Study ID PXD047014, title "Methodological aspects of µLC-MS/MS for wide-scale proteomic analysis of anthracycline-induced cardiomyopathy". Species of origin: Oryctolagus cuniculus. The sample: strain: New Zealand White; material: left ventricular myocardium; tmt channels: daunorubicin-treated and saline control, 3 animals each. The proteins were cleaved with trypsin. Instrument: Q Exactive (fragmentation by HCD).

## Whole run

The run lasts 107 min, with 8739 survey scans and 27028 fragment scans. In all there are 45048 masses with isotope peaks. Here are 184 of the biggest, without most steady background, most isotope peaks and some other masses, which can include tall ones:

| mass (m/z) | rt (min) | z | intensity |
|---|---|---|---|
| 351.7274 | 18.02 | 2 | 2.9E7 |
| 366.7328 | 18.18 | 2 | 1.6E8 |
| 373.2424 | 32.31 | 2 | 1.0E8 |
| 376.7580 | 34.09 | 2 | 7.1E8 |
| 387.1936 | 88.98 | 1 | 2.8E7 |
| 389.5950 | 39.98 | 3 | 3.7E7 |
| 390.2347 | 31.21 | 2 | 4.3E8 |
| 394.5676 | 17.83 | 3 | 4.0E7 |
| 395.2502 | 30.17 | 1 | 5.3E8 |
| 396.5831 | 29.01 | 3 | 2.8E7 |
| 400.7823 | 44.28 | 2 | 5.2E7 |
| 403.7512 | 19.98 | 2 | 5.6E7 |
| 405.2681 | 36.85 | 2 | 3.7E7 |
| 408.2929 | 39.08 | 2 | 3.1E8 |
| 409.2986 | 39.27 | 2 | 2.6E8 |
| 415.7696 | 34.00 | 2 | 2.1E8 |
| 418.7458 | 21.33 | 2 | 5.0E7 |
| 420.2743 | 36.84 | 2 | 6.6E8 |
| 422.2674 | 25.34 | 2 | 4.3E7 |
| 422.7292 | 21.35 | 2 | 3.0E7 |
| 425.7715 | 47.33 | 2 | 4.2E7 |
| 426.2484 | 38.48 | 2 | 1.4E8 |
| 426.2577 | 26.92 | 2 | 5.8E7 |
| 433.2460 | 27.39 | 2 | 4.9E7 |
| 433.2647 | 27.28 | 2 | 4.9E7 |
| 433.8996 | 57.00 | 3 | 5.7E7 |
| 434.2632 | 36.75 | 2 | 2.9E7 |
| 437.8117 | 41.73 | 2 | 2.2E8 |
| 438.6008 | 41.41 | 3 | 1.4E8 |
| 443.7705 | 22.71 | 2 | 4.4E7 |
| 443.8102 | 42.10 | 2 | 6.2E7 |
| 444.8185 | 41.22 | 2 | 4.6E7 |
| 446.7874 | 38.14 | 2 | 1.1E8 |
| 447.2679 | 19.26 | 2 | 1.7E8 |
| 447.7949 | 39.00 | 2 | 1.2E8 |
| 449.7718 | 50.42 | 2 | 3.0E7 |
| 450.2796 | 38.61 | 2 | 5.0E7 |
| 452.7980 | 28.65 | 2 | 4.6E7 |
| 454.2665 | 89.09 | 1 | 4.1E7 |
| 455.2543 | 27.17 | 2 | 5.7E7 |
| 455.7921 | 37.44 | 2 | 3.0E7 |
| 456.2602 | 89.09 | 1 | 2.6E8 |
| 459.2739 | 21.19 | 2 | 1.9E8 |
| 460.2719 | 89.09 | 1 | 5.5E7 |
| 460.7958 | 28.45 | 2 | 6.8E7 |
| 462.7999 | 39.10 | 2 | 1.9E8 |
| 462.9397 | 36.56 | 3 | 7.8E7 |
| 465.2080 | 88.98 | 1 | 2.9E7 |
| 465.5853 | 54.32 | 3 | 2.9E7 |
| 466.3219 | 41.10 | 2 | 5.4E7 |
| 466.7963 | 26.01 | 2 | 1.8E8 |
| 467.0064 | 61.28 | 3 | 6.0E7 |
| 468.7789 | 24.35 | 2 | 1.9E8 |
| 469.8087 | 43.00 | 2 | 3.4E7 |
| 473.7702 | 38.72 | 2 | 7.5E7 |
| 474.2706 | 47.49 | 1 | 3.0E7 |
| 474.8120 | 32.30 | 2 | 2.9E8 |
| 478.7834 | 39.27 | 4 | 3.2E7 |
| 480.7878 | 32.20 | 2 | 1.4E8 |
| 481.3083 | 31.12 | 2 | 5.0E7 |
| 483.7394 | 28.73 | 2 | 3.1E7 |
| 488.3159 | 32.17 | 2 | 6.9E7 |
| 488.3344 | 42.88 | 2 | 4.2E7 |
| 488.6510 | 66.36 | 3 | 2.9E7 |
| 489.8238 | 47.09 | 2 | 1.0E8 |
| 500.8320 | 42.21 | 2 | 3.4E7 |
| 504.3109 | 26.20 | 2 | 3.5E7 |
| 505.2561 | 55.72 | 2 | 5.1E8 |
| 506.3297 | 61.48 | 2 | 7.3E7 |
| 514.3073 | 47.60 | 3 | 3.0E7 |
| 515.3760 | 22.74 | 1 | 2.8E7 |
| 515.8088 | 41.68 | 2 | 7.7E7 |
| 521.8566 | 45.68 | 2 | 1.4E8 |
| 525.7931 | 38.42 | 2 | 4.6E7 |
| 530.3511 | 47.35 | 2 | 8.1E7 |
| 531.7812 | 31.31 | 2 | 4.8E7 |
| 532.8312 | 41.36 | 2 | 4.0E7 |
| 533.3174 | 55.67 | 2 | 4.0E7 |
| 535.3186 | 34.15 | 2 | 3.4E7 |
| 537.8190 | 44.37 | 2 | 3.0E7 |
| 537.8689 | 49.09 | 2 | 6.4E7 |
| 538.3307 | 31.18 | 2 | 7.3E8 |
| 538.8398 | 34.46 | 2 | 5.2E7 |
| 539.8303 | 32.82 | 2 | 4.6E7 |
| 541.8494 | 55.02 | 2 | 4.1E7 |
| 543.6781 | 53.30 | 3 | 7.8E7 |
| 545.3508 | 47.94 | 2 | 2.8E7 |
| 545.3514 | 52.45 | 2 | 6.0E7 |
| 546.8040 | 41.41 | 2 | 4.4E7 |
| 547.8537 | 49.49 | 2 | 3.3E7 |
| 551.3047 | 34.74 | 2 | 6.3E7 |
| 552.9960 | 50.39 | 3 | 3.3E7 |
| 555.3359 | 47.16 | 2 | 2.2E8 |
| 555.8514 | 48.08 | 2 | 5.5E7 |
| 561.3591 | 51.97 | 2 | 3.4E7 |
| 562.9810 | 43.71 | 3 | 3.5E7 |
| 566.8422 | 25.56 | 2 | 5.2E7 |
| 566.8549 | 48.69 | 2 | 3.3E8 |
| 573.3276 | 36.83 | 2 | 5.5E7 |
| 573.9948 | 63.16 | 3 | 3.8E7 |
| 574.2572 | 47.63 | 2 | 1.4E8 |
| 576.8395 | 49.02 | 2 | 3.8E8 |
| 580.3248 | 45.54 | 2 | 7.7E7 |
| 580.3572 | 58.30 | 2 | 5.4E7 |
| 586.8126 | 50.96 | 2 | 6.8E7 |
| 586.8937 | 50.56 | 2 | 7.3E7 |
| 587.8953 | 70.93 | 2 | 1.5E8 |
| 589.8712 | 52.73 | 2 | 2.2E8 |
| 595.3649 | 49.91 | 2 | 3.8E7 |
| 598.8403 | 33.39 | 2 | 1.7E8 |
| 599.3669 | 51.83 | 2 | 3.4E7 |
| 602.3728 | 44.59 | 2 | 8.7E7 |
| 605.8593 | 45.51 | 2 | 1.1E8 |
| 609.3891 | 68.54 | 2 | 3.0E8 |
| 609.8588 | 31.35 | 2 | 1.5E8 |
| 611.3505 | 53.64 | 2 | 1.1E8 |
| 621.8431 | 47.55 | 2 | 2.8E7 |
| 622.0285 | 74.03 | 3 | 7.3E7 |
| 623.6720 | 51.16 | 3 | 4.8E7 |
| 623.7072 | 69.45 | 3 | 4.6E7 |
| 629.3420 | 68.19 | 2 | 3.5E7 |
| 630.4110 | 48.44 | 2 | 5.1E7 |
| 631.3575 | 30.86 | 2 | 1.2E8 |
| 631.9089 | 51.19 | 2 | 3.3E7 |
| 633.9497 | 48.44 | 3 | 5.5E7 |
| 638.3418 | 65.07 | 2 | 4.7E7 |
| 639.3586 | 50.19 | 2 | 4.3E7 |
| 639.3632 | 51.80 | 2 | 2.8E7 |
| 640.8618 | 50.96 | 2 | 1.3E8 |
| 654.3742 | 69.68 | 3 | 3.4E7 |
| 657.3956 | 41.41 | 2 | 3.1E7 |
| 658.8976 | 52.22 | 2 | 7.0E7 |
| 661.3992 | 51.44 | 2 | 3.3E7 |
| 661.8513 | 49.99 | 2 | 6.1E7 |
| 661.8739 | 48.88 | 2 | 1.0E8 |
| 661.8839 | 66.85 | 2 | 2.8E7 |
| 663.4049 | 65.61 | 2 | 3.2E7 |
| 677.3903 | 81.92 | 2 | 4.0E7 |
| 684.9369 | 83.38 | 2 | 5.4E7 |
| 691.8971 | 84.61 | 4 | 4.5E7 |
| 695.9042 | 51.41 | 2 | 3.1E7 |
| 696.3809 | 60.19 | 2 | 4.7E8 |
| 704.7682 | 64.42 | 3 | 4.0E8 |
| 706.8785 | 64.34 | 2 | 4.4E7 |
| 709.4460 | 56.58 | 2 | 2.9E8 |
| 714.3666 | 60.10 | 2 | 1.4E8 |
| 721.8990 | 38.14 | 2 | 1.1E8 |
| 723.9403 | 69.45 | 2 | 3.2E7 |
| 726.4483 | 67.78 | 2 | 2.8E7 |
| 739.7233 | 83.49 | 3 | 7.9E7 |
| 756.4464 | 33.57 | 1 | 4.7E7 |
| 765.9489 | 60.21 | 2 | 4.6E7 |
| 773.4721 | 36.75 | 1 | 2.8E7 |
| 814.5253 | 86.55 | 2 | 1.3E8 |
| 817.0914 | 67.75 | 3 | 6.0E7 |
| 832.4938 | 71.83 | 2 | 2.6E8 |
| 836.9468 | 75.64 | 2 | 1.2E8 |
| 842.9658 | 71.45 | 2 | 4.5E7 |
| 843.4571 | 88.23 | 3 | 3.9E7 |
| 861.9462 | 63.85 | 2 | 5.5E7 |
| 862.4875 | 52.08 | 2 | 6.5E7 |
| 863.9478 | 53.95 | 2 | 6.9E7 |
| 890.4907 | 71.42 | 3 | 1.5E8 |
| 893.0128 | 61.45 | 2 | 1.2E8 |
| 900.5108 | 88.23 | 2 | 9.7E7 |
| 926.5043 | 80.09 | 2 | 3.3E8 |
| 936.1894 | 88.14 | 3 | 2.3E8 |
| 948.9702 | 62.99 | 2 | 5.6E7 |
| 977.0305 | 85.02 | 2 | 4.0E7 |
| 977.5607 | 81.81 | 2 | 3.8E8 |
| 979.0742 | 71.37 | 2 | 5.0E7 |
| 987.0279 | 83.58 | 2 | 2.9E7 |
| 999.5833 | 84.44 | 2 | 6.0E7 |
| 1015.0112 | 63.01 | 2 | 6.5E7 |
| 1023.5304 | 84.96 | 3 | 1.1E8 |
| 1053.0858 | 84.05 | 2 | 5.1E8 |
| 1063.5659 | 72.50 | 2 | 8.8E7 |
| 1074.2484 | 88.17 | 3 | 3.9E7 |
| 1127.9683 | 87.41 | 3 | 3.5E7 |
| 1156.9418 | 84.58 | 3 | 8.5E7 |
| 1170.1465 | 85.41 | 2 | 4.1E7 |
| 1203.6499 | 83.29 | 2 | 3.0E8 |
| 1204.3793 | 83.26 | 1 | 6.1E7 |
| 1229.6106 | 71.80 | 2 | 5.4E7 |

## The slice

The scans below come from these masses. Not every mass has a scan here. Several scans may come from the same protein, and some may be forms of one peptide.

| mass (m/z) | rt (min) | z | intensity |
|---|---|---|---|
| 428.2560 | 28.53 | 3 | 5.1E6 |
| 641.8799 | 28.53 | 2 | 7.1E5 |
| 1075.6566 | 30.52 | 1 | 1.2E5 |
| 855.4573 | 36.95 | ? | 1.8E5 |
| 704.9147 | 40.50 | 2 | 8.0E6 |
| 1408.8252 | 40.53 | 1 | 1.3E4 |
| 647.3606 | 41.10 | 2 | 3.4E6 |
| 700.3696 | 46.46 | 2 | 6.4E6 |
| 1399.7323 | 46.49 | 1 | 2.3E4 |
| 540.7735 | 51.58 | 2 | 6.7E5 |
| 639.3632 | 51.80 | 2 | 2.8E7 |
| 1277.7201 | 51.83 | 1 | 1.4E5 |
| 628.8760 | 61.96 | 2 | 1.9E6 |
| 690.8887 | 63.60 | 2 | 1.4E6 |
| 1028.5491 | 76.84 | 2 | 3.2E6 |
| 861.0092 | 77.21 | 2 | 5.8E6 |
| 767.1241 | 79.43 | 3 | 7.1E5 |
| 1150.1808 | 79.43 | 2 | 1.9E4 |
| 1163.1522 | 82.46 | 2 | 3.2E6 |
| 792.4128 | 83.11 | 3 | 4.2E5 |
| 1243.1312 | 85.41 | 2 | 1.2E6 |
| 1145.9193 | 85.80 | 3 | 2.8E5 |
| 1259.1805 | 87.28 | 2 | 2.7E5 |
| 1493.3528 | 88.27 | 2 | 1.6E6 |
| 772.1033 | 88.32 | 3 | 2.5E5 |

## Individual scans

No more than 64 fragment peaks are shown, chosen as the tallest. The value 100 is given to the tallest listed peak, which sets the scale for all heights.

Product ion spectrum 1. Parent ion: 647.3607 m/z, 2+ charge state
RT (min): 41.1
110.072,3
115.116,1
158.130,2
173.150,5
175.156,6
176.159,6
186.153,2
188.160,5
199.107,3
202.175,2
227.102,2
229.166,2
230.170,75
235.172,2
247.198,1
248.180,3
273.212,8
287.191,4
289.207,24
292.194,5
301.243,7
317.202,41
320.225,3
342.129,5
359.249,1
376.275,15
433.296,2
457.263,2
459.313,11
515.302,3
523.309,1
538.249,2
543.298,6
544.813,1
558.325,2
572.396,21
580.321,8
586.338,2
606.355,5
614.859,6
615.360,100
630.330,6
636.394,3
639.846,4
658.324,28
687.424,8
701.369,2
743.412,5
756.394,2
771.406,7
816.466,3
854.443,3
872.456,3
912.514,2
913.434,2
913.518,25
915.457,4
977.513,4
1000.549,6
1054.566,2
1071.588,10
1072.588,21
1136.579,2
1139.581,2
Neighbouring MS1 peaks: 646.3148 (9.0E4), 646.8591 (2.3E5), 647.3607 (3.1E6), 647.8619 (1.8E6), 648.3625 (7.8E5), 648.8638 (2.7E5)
Candidate sequences:
1. (tmt)-SPEDLM(ox)K(tmt) (0.95)
Fragment annotation: 230.170 tag ion, 289.207 a1, 317.202 b1, 342.129 internal PED, 359.249 y1-NH3, 376.275 y1, 459.313 y2-CH4SO, 515.302 a3, 523.309 y2, 543.298 b3, 572.396 y3-CH4SO, 615.360 parent-CH4SO++, 630.330 a4, 636.394 y3, 658.324 b4, 687.424 y4-CH4SO, 743.412 a5, 771.406 b5, 816.466 y5-CH4SO, 854.443 b6-CH4SO, 913.518 y6-CH4SO, 977.513 y6

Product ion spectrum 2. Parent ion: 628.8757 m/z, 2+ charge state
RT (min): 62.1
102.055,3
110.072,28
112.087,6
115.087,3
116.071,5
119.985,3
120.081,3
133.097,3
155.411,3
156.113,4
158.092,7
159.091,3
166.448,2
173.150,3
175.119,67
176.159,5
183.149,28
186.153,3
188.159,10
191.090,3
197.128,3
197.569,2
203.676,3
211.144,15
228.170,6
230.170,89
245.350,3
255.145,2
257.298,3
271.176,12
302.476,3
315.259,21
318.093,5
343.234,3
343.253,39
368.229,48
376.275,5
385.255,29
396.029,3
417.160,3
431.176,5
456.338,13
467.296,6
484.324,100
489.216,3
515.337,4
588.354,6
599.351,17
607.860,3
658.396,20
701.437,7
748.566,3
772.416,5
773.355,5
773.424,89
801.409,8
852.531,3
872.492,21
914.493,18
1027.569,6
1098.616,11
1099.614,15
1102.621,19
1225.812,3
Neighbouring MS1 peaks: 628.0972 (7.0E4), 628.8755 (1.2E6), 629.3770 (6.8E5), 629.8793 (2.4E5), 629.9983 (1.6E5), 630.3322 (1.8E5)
Candidate sequences:
1. (tmt)-ILSDDVPIR (0.99)
Fragment annotation: 112.087 immonium R-NH3, 158.092 y1-NH3, 175.119 y1, 183.149 internal PI-CO, 197.128 internal VP, 211.144 internal PI, 230.170 tag ion, 271.176 y2-NH3, 315.259 a1, 318.093 internal SDD, 343.253 b1, 368.229 y3-NH3, 385.255 y3, 417.160 internal SDDV, 431.176 internal LSDD, 456.338 b2, 467.296 y4-NH3, 484.324 y4, 599.351 y5, 658.396 b4, 773.424 b5, 801.409 y7, 872.492 b6, 914.493 y8

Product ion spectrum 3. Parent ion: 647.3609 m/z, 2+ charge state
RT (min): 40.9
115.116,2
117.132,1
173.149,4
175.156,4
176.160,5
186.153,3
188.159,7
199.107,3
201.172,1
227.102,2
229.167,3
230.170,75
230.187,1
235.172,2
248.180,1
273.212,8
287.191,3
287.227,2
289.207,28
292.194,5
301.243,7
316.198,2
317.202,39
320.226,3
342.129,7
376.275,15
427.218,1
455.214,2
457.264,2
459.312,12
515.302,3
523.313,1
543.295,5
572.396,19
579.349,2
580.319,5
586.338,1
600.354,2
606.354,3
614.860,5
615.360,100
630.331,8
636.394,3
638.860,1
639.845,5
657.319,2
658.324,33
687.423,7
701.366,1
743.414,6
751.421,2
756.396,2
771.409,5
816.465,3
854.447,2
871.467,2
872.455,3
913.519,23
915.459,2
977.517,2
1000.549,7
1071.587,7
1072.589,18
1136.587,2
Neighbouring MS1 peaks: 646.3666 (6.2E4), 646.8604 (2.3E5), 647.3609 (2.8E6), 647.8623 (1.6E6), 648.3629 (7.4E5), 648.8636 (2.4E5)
The same precursor as scan 1 and at about the same time. Shared peaks include scan 1's b1, b3, b4, b5, y1, y2, y3 and y6.
Candidate sequences:
1. (tmt)-SPEDLM(ox)K(tmt) (0.95)
Fragment annotation: 230.170 tag ion, 289.207 a1, 317.202 b1, 342.129 internal PED, 376.275 y1, 455.214 internal PEDL, 459.312 y2-CH4SO, 515.302 a3, 523.313 y2, 543.295 b3, 572.396 y3-CH4SO, 615.360 parent-CH4SO++, 630.331 a4, 636.394 y3, 658.324 b4, 687.423 y4-CH4SO, 743.414 a5, 751.421 y4, 771.409 b5, 816.465 y5-CH4SO, 854.447 b6-CH4SO, 913.519 y6-CH4SO, 977.517 y6

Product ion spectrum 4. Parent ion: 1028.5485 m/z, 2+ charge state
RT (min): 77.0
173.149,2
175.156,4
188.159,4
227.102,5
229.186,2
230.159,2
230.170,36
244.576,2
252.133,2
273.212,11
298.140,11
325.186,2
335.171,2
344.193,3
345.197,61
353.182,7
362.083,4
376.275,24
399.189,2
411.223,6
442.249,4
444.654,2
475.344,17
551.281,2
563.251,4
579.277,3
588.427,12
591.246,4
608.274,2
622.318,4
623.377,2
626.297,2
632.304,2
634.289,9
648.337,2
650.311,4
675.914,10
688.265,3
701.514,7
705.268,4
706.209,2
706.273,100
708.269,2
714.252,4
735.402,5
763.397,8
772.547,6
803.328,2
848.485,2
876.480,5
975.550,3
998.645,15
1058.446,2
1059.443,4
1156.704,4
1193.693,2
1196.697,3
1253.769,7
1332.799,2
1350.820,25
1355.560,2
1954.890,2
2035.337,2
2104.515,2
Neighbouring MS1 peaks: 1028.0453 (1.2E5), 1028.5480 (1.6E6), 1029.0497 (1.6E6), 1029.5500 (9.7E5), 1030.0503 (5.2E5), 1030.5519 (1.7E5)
Candidate sequences:
1. (tmt)-DPC(mmts)DPPGTPEAIIVK(tmt) (0.99)
Fragment annotation: 227.102 internal PE, 230.170 tag ion, 252.133 internal PPG, 298.140 internal PEA, 345.197 b1, 353.182 internal PPGT, 362.083 internal PC(mmts)D, 376.275 y1, 399.189 internal TPEA, 411.223 internal PEAI, 442.249 b2, 475.344 y2, 563.251 a3, 579.277 internal PPGTPE, 588.427 y3, 591.246 b3, 623.377 internal PEAIIV, 675.914 y11++, 688.265 b4-H2O, 701.514 y4, 706.273 b4, 772.547 y5, 803.328 b5, 998.645 y7, 1058.446 b8, 1156.704 y9, 1253.769 y10, 1332.799 y11-H2O, 1350.820 y11

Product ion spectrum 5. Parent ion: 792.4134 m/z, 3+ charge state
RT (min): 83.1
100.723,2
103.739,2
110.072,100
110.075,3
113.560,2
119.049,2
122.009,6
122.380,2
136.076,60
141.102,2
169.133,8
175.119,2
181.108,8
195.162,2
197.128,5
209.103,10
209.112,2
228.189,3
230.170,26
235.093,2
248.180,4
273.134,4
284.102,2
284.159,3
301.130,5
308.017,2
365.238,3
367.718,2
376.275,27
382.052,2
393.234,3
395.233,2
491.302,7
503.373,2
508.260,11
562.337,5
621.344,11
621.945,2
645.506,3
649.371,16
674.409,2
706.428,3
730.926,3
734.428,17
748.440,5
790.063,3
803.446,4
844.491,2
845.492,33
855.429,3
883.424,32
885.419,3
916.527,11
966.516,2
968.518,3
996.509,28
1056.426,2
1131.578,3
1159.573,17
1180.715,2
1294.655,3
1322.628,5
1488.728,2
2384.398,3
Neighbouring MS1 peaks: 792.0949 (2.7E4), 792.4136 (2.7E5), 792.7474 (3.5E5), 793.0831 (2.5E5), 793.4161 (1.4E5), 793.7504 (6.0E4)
Candidate sequences:
1. (tmt)-YDLLC(mmts)LYYHAPVSADK(tmt) (0.99)
Fragment annotation: 110.072 immonium H, 136.076 immonium Y, 169.133 internal PV-CO, 181.108 internal HA-CO, 197.128 internal PV, 209.103 internal HA, 230.170 tag ion, 273.134 internal YH-CO, 284.159 internal PVS, 301.130 internal YH, 365.238 a1, 376.275 y1, 393.234 b1, 491.302 y2, 508.260 b2, 562.337 y3, 621.344 b3, 649.371 y4, 706.428 a4, 734.428 b4, 748.440 y5, 845.492 y6, 855.429 a5, 883.424 b5, 916.527 y7, 968.518 a6, 996.509 b6, 1131.578 a7, 1159.573 b7, 1322.628 b8

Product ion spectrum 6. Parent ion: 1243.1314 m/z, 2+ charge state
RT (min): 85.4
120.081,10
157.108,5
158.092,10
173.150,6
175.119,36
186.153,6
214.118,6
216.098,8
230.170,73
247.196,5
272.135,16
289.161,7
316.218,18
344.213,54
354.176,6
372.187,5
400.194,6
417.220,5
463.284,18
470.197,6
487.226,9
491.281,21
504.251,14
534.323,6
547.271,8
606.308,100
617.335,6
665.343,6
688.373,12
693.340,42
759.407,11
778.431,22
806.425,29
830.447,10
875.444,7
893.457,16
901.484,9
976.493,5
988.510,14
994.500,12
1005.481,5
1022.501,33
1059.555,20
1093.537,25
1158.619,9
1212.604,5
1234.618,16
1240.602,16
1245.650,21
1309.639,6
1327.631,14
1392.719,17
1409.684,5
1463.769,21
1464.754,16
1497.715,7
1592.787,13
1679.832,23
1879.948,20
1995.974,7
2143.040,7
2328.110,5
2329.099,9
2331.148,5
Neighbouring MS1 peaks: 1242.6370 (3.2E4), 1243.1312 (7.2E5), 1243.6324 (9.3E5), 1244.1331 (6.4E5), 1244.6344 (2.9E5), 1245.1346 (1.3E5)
Candidate sequences:
1. (tmt)-NFDSLSEAFSVASAAAALSQNR (0.99)
Fragment annotation: 120.081 immonium F, 157.108 y1-H2O, 158.092 y1-NH3, 175.119 y1, 214.118 internal AAA, 216.098 internal SQ, 230.170 tag ion, 272.135 y2-NH3, 289.161 y2, 316.218 a1, 344.213 b1, 400.194 y3-NH3, 417.220 y3, 463.284 a2, 487.226 y4-NH3, 491.281 b2, 504.251 y4, 606.308 b3, 617.335 y5, 665.343 a4, 688.373 y6, 693.340 b4, 759.407 y7, 778.431 a5, 806.425 b5, 830.447 y8, 875.444 b6-H2O, 893.457 b6, 901.484 y9, 988.510 y10, 994.500 a7, 1005.481 b7-NH3, 1022.501 b7, 1059.555 y11, 1093.537 b8, 1158.619 y12, 1212.604 a9, 1234.618 parent-NH3++, 1240.602 b9, 1245.650 y13, 1327.631 b10, 1392.719 y14, 1409.684 b11-NH3, 1463.769 y15, 1592.787 y16, 1679.832 y17, 1879.948 y19

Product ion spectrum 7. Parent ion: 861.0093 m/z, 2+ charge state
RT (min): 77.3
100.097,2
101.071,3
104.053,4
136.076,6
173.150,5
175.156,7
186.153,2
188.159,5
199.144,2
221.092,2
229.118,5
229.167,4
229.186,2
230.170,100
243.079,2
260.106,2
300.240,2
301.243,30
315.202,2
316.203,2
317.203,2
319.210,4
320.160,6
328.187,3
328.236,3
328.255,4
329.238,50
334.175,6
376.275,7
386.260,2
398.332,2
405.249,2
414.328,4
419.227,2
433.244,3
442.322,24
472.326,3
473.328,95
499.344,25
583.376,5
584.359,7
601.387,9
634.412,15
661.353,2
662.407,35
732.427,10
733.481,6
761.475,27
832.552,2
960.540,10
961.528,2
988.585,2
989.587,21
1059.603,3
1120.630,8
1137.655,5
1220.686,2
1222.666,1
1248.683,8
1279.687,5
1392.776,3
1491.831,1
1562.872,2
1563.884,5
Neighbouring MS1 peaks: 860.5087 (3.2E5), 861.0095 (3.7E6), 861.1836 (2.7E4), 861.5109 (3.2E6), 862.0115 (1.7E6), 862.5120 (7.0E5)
Candidate sequences:
1. (tmt)-VLGYVVEMQPK(tmt) (0.99)
Fragment annotation: 101.071 immonium Q, 104.053 immonium M, 136.076 immonium Y, 199.144 internal VV, 221.092 internal GY, 229.118 internal VE, 230.170 tag ion, 260.106 internal MQ, 301.243 a1, 320.160 internal GYV, 328.187 internal VVE, 329.238 b1, 334.175 internal LGY, 376.275 y1, 414.328 a2, 419.227 internal GYVV, 433.244 internal LGYV, 442.322 b2, 473.328 y2, 499.344 b3, 583.376 y3-H2O, 584.359 y3-NH3, 601.387 y3, 634.412 a4, 662.407 b4, 732.427 y4, 733.481 a5, 761.475 b5, 960.540 y6, 989.587 b7, 1059.603 y7, 1120.630 b8, 1220.686 a9, 1222.666 y8, 1248.683 b9, 1279.687 y9, 1392.776 y10

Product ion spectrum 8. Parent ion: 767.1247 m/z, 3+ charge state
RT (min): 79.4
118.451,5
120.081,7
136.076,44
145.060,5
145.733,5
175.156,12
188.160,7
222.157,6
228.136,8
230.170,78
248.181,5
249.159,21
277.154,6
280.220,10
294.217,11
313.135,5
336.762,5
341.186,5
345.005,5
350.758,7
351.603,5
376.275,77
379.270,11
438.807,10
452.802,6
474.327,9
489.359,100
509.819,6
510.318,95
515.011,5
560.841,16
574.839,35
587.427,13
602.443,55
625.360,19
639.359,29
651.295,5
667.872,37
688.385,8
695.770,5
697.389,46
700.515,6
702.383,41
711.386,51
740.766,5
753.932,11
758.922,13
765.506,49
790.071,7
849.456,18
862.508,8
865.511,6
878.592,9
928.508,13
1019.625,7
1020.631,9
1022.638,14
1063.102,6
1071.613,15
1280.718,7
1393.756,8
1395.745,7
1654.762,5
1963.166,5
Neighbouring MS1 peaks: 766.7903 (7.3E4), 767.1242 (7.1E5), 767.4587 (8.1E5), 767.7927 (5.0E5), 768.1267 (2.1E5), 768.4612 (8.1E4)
Candidate sequences:
1. (tmt)-K(tmt)LGFDEEGSLYILK(tmt) (0.99)
Fragment annotation: 120.081 immonium F, 136.076 immonium Y, 145.060 internal GS, 230.170 tag ion, 249.159 internal LY-CO, 277.154 internal LY, 294.217 b1++, 350.758 b2++, 376.275 y1, 379.270 b3++, 452.802 b4++, 489.359 y2, 510.318 b5++, 574.839 b6++, 587.427 b1, 602.443 y3, 639.359 b7++, 667.872 b8++, 700.515 b2, 702.383 b9-H2O++, 711.386 b9++, 758.922 b10-H2O++, 765.506 y4, 849.456 b11++, 878.592 y5, 1019.625 b5, 1022.638 y7, 1280.718 y9, 1395.745 y10

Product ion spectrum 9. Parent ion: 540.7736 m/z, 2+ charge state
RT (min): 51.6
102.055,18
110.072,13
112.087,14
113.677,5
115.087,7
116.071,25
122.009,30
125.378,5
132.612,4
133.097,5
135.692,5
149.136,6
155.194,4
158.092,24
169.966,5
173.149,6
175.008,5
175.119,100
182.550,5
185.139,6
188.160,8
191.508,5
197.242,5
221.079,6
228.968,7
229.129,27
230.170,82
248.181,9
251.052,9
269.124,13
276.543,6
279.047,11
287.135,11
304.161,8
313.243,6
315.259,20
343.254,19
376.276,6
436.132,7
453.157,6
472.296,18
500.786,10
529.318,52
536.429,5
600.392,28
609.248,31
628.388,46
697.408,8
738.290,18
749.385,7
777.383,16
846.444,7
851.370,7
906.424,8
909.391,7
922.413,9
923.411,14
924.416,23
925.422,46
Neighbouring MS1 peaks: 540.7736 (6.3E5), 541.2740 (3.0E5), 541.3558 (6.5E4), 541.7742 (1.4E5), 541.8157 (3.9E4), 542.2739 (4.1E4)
Candidate sequences:
1. (tmt)-LEGVC(mmts)ER (0.98)
Fragment annotation: 102.055 immonium E, 112.087 immonium R-NH3, 158.092 y1-NH3, 175.119 y1, 230.170 tag ion, 251.052 internal C(mmts)E-CO, 279.047 internal C(mmts)E, 287.135 y2-NH3, 304.161 y2, 315.259 a1, 343.254 b1, 436.132 y3-NH3, 453.157 y3, 472.296 b2, 529.318 b3, 600.392 a4, 609.248 y5, 628.388 b4, 738.290 y6, 749.385 a5, 777.383 b5, 906.424 b6

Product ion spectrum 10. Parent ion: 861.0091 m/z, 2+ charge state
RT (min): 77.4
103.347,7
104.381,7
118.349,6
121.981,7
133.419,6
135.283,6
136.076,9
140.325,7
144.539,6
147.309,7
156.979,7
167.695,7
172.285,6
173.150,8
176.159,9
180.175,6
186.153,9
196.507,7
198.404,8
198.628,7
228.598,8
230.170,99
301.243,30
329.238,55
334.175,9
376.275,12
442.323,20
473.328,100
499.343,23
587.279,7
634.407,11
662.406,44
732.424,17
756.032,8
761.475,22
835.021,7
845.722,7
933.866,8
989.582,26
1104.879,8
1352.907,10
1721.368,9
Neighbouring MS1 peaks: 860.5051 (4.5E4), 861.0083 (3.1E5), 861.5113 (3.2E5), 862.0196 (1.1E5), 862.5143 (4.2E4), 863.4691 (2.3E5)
Same precursor as scan 7 and at about the same time. Shared peaks include that scan's b2, b3, b4, b5, b7, y1, y2 and y4.
Candidate sequences:
1. (tmt)-VLGYVVEMQPK(tmt) (0.99)
Fragment annotation: 136.076 immonium Y, 230.170 tag ion, 301.243 a1, 329.238 b1, 334.175 internal LGY, 376.275 y1, 442.323 b2, 473.328 y2, 499.343 b3, 634.407 a4, 662.406 b4, 732.424 y4, 761.475 b5, 989.582 b7

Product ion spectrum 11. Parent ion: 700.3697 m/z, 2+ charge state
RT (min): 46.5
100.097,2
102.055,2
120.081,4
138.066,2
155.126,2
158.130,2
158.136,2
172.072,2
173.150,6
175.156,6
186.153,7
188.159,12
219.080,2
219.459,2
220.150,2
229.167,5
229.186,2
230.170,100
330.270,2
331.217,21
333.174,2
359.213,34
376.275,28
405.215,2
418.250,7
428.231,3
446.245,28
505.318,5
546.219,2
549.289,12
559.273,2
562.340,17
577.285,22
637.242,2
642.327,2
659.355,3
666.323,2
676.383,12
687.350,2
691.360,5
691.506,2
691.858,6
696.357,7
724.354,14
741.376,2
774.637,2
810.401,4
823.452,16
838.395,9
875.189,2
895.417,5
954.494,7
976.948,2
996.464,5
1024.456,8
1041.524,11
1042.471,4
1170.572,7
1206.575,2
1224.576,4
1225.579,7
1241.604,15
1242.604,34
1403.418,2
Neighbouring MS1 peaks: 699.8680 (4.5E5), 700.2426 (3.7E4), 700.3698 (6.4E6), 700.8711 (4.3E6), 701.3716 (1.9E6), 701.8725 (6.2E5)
Candidate sequences:
1. (tmt)-ESMFNGEK(tmt) (0.99)
Fragment annotation: 102.055 immonium E, 120.081 immonium F, 172.072 internal NG, 219.080 internal SM, 230.170 tag ion, 331.217 a1, 359.213 b1, 376.275 y1, 418.250 a2, 428.231 b2-H2O, 446.245 b2, 505.318 y2, 549.289 a3, 559.273 b3-H2O, 562.340 y3, 577.285 b3, 659.355 y4-NH3, 676.383 y4, 691.360 parent-H2O++, 691.858 parent-NH3++, 696.357 a4, 724.354 b4, 810.401 a5, 823.452 y5, 838.395 b5, 895.417 b6, 954.494 y6, 996.464 a7, 1024.456 b7, 1041.524 y7

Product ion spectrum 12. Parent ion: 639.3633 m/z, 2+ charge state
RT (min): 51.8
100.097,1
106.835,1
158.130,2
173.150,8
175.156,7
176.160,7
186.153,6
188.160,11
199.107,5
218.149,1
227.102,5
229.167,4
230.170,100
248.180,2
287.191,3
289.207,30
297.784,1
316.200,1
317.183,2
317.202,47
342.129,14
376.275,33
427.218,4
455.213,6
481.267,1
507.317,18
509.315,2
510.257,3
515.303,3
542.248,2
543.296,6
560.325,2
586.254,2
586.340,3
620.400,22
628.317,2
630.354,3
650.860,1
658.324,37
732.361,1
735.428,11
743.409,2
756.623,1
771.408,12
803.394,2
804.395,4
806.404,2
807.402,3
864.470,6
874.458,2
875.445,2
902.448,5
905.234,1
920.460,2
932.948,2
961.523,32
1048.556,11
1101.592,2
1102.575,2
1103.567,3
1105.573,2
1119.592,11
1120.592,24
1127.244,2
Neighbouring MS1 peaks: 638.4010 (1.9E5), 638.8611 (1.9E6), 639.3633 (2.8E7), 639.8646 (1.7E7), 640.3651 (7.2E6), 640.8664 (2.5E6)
Relative to scan 1, the neutral mass is about 15.99 Da lighter. The peaks in common include that scan's b1, b3, b4, b5 and y1. Shifted by that mass: that scan's y2 to 507.317, y3 to 620.400, y6 to 961.523.
Candidate sequences:
1. (tmt)-SPEDLMK(tmt) (0.99)
Fragment annotation: 199.107 internal PE-CO, 227.102 internal PE, 230.170 tag ion, 289.207 a1, 317.202 b1, 342.129 internal PED, 376.275 y1, 455.213 internal PEDL, 481.267 y6++, 507.317 y2, 515.303 a3, 543.296 b3, 586.254 internal PEDLM, 620.400 y3, 630.354 parent-H2O++, 658.324 b4, 735.428 y4, 743.409 a5, 771.408 b5, 864.470 y5, 874.458 a6, 902.448 b6, 961.523 y6

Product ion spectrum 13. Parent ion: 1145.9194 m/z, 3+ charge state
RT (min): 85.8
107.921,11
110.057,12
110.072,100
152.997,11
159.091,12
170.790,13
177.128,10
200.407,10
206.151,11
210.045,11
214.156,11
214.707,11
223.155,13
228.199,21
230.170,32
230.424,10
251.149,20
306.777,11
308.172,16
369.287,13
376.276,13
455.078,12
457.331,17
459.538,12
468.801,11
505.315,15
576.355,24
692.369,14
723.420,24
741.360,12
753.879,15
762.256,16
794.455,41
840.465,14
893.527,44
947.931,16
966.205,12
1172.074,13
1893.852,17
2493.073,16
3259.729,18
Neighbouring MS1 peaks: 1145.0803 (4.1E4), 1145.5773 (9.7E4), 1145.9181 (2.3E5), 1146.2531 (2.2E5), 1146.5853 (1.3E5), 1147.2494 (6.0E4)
Candidate sequences:
1. (tmt)-LRPEDMFETWEDDLN(deam)GIHIVAFAEK(tmt) isolated at M+1 (0.85)
Fragment annotation: 110.072 immonium H, 159.091 immonium W, 223.155 internal IH-CO, 230.170 tag ion, 251.149 internal IH, 308.172 internal GIH, 376.276 y1, 505.315 y2, 576.355 y3, 723.420 y4, 794.455 y5, 840.465 b5, 893.527 y6, 1893.852 b13

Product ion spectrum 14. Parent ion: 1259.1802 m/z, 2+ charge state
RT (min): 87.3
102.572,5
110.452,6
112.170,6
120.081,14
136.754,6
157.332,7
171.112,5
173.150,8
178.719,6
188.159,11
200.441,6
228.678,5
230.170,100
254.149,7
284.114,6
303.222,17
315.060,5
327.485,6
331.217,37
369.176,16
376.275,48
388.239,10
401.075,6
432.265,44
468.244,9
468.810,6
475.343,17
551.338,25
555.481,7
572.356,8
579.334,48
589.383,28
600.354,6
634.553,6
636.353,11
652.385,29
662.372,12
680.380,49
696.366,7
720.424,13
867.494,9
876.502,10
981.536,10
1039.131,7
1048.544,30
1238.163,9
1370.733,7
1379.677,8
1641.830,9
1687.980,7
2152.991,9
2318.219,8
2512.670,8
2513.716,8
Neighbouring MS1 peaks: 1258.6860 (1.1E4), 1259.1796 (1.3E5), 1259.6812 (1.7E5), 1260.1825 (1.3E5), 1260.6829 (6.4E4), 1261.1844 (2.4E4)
Candidate sequences:
1. (tmt)-TTFTPVGDVFELNFMNVK(tmt) (0.99)
Fragment annotation: 120.081 immonium F, 230.170 tag ion, 254.149 internal PVG, 303.222 a1, 331.217 b1, 369.176 internal PVGD, 376.275 y1, 432.265 b2, 468.244 internal PVGDV, 475.343 y2, 551.338 a3, 572.356 y3-NH3, 579.334 b3, 589.383 y3, 652.385 a4, 662.372 b4-H2O, 680.380 b4, 720.424 y4, 867.494 y5, 876.502 b6, 981.536 y6, 1048.544 b8, 1370.733 y9

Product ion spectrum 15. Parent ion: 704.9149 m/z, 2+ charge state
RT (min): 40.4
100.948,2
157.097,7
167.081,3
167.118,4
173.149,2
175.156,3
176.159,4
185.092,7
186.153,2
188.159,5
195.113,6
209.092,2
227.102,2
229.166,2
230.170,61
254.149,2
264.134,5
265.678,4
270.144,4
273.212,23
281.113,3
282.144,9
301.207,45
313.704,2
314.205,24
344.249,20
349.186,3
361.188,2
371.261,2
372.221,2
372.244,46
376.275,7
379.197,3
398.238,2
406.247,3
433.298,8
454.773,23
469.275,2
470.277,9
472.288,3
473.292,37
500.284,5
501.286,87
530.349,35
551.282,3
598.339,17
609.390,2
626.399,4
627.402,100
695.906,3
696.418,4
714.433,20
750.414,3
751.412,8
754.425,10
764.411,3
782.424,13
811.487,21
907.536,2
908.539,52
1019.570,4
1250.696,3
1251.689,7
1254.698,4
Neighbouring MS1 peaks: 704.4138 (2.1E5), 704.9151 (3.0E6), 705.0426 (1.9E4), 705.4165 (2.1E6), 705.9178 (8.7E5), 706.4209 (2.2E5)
Candidate sequences:
1. (tmt)-AAEPPSPPGK(tmt) (0.99)
Fragment annotation: 157.097 internal PS-CO, 167.081 internal PS-H2O, 167.118 internal PP-CO, 185.092 internal PS, 195.113 internal PP, 209.092 internal EP-H2O, 227.102 internal EP, 230.170 tag ion, 264.134 internal PPS-H2O, 273.212 a1, 282.144 internal PPS, 301.207 b1, 344.249 a2, 372.244 b2, 376.275 y1, 379.197 internal PPSP, 406.247 y6++, 433.298 y2, 454.773 y7++, 473.292 a3, 501.286 b3, 530.349 y3, 598.339 b4, 609.390 y4-H2O, 627.402 y4, 695.906 parent-H2O++, 696.418 y5-H2O, 714.433 y5, 754.425 a6, 764.411 b6-H2O, 782.424 b6, 811.487 y6, 908.539 y7, 1019.570 y8-H2O

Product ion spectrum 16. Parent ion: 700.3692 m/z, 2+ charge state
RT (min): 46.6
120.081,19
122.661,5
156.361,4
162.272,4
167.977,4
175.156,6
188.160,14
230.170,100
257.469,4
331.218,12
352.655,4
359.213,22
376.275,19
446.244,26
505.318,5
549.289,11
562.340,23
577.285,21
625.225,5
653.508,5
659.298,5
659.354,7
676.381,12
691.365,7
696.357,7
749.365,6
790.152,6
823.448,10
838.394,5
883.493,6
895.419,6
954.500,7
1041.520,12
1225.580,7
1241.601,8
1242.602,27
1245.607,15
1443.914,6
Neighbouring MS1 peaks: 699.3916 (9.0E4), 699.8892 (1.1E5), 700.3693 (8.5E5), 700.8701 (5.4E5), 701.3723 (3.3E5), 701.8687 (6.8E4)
Same precursor as scan 11 and at about the same time. The peaks in common include that scan's b6, y1, y2, y3, y4, y5, y6 and y7.
Candidate sequences:
1. (tmt)-ESMFNGEK(tmt) (0.99)
Fragment annotation: 120.081 immonium F, 230.170 tag ion, 331.218 a1, 359.213 b1, 376.275 y1, 446.244 b2, 505.318 y2, 549.289 a3, 562.340 y3, 577.285 b3, 659.354 y4-NH3, 676.381 y4, 691.365 parent-H2O++, 823.448 y5, 838.394 b5, 895.419 b6, 954.500 y6, 1041.520 y7

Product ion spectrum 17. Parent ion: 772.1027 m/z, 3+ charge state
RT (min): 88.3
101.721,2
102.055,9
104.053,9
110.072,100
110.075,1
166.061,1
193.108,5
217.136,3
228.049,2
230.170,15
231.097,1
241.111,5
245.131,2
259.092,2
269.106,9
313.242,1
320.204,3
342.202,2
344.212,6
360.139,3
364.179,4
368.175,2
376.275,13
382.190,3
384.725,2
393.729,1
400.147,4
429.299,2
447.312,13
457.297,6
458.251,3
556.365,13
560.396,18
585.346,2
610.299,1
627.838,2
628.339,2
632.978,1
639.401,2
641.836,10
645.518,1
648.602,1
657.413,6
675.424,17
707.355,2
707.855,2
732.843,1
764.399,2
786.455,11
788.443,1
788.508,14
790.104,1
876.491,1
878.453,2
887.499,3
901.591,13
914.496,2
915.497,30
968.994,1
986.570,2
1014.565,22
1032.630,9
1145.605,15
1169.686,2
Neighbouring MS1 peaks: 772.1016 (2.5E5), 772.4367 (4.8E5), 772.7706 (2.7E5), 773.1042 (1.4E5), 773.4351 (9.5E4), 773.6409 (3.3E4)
Candidate sequences:
1. (tmt)-NLVTEEVMHMLLDLAK(tmt) (0.99)
Fragment annotation: 102.055 immonium E, 104.053 immonium M, 110.072 immonium H, 217.136 internal ML-CO, 230.170 tag ion, 231.097 internal TE, 241.111 internal MH-CO, 245.131 internal ML, 259.092 internal EE, 269.106 internal MH, 342.202 internal LLD, 344.212 b1, 360.139 internal TEE, 368.175 internal VMH, 376.275 y1, 382.190 internal HML, 400.147 internal MHM, 429.299 a2, 447.312 y2, 457.297 b2, 556.365 b3, 560.396 y3, 585.346 y8++, 639.401 b4-H2O, 641.836 b9++, 657.413 b4, 675.424 y4, 707.355 b10++, 707.855 b10++ isotope, 786.455 b5, 788.508 y5, 887.499 a6, 901.591 y6, 915.497 b6, 986.570 a7, 1014.565 b7, 1032.630 y7, 1145.605 b8, 1169.686 y8

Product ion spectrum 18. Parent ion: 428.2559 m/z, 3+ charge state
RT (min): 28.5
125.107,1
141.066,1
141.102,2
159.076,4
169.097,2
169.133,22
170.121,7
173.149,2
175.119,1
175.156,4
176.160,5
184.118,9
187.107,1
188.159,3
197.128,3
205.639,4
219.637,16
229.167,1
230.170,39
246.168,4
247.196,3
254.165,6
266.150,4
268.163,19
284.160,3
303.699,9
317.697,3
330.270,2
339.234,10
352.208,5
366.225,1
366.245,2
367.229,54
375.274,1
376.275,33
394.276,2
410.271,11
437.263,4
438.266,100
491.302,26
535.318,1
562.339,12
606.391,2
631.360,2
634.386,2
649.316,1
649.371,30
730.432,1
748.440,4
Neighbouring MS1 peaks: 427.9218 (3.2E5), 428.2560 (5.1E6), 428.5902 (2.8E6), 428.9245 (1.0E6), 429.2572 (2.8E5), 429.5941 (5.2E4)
Against scan 5, this peptide measures about 1092.47 Da lighter. Shared peaks include that scan's y1, y2, y3, y4 and y5.
Candidate sequences:
1. (tmt)-HAPVSADK(tmt) (0.99)
Fragment annotation: 141.066 internal SA-H2O, 141.102 internal AP-CO, 159.076 internal SA, 169.097 internal AP, 169.133 internal PV-CO, 184.118 b1++, 187.107 internal VS, 197.128 internal PV, 219.637 b2++, 230.170 tag ion, 266.150 internal PVS-H2O, 268.163 b3++, 284.160 internal PVS, 317.697 b4++, 339.234 a1, 352.208 b5-H2O++, 367.229 b1, 376.275 y1, 410.271 a2, 438.266 b2, 491.302 y2, 535.318 b3, 562.339 y3, 606.391 a4, 631.360 y4-H2O, 634.386 b4, 649.371 y4, 730.432 y5-H2O, 748.440 y5

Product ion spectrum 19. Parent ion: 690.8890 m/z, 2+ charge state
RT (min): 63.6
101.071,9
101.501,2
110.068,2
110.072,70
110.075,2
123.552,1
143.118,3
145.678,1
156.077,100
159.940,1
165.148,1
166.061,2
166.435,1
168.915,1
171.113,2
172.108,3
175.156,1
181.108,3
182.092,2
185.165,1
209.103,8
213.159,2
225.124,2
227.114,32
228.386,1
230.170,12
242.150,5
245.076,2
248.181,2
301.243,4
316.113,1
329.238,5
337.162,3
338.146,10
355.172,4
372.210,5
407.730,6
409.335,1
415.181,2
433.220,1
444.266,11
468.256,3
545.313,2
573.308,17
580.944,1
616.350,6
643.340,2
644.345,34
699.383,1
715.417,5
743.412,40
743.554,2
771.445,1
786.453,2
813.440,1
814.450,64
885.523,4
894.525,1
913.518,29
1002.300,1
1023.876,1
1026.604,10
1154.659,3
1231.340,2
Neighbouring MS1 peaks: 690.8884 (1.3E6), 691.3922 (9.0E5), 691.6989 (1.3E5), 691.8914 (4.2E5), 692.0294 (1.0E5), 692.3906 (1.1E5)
Candidate sequences:
1. (tmt)-VDEAVAVLQAH (0.99)
Fragment annotation: 101.071 immonium Q, 110.072 immonium H, 143.118 internal AV-CO, 156.077 y1, 171.113 internal AV, 185.165 internal VL-CO, 209.103 y2-H2O, 213.159 internal VL, 227.114 y2, 230.170 tag ion, 242.150 internal LQ, 245.076 internal DE, 301.243 a1, 316.113 internal DEA, 329.238 b1, 337.162 y3-H2O, 338.146 y3-NH3, 355.172 y3, 415.181 internal DEAV, 444.266 b2, 468.256 y4, 545.313 a3, 573.308 b3, 616.350 a4, 644.345 b4, 715.417 a5, 743.412 b5, 786.453 a6, 814.450 b6, 885.523 a7, 913.518 b7, 1026.604 b8, 1154.659 b9

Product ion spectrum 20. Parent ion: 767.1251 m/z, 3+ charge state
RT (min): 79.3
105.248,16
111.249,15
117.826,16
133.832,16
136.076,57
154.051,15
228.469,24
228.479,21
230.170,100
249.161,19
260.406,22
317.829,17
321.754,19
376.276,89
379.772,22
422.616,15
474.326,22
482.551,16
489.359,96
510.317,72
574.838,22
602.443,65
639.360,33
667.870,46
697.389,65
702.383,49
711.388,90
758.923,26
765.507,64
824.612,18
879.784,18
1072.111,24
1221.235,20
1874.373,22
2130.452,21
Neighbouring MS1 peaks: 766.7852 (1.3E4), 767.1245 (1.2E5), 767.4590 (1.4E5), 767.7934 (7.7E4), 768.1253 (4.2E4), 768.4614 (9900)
Same precursor as scan 8 and at about the same time. Recurring here: that scan's b6++, b7++, b8++, b9++, y1, y2, y3 and y4.
Candidate sequences:
1. (tmt)-K(tmt)LGFDEEGSLYILK(tmt) (0.99)
Fragment annotation: 136.076 immonium Y, 230.170 tag ion, 376.276 y1, 489.359 y2, 510.317 b5++, 574.838 b6++, 602.443 y3, 639.360 b7++, 667.870 b8++, 702.383 b9-H2O++, 711.388 b9++, 758.923 b10-H2O++, 765.507 y4

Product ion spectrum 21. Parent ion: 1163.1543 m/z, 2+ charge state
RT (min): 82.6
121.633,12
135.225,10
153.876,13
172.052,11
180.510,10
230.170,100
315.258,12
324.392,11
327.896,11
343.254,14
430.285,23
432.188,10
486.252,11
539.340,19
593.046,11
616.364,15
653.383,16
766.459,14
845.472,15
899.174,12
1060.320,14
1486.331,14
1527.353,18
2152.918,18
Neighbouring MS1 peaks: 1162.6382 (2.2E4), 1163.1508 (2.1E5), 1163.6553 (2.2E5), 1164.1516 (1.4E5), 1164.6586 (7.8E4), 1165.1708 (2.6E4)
Candidate sequences:
1. (tmt)-LSWTQVSTEVQALNYK(tmt) (0.90)
Fragment annotation: 230.170 tag ion, 315.258 a1, 343.254 b1, 430.285 b2, 539.340 y2, 616.364 b3, 653.383 y3, 766.459 y4, 845.472 b5

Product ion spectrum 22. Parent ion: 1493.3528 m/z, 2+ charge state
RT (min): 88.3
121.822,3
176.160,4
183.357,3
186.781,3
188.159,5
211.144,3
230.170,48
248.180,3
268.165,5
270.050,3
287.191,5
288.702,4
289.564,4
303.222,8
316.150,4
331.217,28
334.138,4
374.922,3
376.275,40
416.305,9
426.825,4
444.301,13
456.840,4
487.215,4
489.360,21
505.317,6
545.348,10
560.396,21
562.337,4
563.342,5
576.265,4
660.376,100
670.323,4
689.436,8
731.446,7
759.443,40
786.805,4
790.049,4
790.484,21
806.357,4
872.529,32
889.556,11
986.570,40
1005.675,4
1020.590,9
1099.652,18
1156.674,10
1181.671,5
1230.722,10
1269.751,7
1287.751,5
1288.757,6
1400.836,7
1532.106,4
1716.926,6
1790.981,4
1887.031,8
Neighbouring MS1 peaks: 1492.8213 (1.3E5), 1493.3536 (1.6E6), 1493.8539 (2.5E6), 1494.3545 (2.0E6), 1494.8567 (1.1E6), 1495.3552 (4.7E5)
Candidate sequences:
1. (tmt)-TITDVINIGIGGSDLGPLMVTEALK(tmt) (0.99)
Fragment annotation: 211.144 internal PL, 230.170 tag ion, 268.165 internal LGP, 303.222 a1, 316.150 internal TDV, 331.217 b1, 376.275 y1, 416.305 a2, 444.301 b2, 489.360 y2, 545.348 b3, 560.396 y3, 660.376 b4, 689.436 y4, 731.446 a5, 759.443 b5, 790.484 y5, 872.529 b6, 889.556 y6, 986.570 b7, 1020.590 y7, 1099.652 b8, 1156.674 b9, 1230.722 y9, 1269.751 b10, 1287.751 y10, 1288.757 y10 isotope, 1400.836 y11, 1716.926 y15, 1887.031 y17

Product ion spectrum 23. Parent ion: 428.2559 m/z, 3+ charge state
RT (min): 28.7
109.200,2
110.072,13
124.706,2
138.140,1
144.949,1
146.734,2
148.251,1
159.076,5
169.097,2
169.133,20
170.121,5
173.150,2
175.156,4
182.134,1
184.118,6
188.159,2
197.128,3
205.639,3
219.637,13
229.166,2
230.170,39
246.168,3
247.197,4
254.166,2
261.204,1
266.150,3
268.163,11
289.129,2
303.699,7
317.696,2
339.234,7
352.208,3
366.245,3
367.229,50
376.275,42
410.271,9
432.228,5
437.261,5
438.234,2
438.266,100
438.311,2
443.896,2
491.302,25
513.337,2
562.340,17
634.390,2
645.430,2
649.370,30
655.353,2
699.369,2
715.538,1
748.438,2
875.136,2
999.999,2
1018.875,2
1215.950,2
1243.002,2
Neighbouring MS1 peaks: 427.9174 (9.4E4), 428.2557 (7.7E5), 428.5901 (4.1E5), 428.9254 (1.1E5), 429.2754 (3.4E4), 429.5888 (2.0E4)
Same precursor as scan 18 and at about the same time. Recurring here: scan 18's b3++, b4, b4++, y1, y2, y3, y4 and y5.
Candidate sequences:
1. (tmt)-HAPVSADK(tmt) (0.99)
Fragment annotation: 110.072 immonium H, 159.076 internal SA, 169.097 internal AP, 169.133 internal PV-CO, 184.118 b1++, 197.128 internal PV, 219.637 b2++, 230.170 tag ion, 268.163 b3++, 317.696 b4++, 339.234 a1, 352.208 b5-H2O++, 367.229 b1, 376.275 y1, 410.271 a2, 438.266 b2, 491.302 y2, 562.340 y3, 634.390 b4, 649.370 y4, 748.438 y5

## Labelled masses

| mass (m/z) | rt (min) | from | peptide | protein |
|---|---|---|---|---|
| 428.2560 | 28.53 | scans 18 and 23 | (tmt)-HAPVSADK(tmt) | CASQ2 |
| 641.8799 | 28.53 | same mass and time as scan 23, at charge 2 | (tmt)-HAPVSADK(tmt) | CASQ2 |
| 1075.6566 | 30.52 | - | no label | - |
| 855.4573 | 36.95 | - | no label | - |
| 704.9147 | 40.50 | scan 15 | (tmt)-AAEPPSPPGK(tmt) | Titin (Q28733) |
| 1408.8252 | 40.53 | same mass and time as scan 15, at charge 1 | (tmt)-AAEPPSPPGK(tmt) | Titin (Q28733) |
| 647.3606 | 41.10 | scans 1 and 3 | (tmt)-SPEDLM(ox)K(tmt) | GPI |
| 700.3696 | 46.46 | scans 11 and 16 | (tmt)-ESMFNGEK(tmt) | GPI |
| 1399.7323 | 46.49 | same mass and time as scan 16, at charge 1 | (tmt)-ESMFNGEK(tmt) | GPI |
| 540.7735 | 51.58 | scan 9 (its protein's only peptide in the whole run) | (tmt)-LEGVC(mmts)ER | EMILIN1 (rests on one peptide) |
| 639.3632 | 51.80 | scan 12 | (tmt)-SPEDLMK(tmt) | GPI |
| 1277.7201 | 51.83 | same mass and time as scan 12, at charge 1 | (tmt)-SPEDLMK(tmt) | GPI |
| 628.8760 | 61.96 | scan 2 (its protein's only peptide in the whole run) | (tmt)-ILSDDVPIR | rsc (rests on one peptide) |
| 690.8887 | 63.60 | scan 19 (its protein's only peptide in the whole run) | (tmt)-VDEAVAVLQAH | PABPC1 (rests on one peptide) |
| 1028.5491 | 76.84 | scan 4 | (tmt)-DPC(mmts)DPPGTPEAIIVK(tmt) | Titin (Q28733) |
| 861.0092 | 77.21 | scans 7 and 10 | (tmt)-VLGYVVEMQPK(tmt) | Titin (Q28733) |
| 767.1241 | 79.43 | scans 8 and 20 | (tmt)-K(tmt)LGFDEEGSLYILK(tmt) | CASQ2 |
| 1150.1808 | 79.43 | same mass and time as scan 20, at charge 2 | (tmt)-K(tmt)LGFDEEGSLYILK(tmt) | CASQ2 |
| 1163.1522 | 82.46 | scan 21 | (tmt)-LSWTQVSTEVQALNYK(tmt) | Titin (Q28733) |
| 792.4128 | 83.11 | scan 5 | (tmt)-YDLLC(mmts)LYYHAPVSADK(tmt) | CASQ2 |
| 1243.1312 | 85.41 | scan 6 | (tmt)-NFDSLSEAFSVASAAAALSQNR | RPN2 |
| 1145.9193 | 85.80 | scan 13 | (tmt)-LRPEDMFETWEDDLN(deam)GIHIVAFAEK(tmt) isolated at M+1 | a variant or close relative of CASQ2 |
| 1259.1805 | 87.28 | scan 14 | (tmt)-TTFTPVGDVFELNFMNVK(tmt) | RPN2 |
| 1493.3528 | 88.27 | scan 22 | (tmt)-TITDVINIGIGGSDLGPLMVTEALK(tmt) | GPI |
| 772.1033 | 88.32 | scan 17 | (tmt)-NLVTEEVMHMLLDLAK(tmt) | GPI |

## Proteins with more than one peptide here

- Scans 1, 3, 11, 12, 16, 17 and 22: 4 peptides of Glucose-6-phosphate isomerase (GPI, Q9N1E2). These scans cover residues 58-73, 82-89, 148-172 and 455-461 of its 558 residues.
- Scans 4, 7, 10, 15 and 21: 4 peptides of Titin (Q28733). These scans cover residues 5451-5465, 6141-6150, 6176-6186 and 6779-6794 of its 6875 residues.
- Scans 5, 8, 13, 18, 20 and 23: 4 peptides of Calsequestrin-2 (CASQ2, P31235) or of its close relatives.
- Scans 6 and 14: 2 peptides of Dolichyl-diphosphooligosaccharide--protein glycosyltransferase subunit 2 (RPN2, A0A5F9CCA2). These scans cover residues 245-266 and 323-340 of its 647 residues.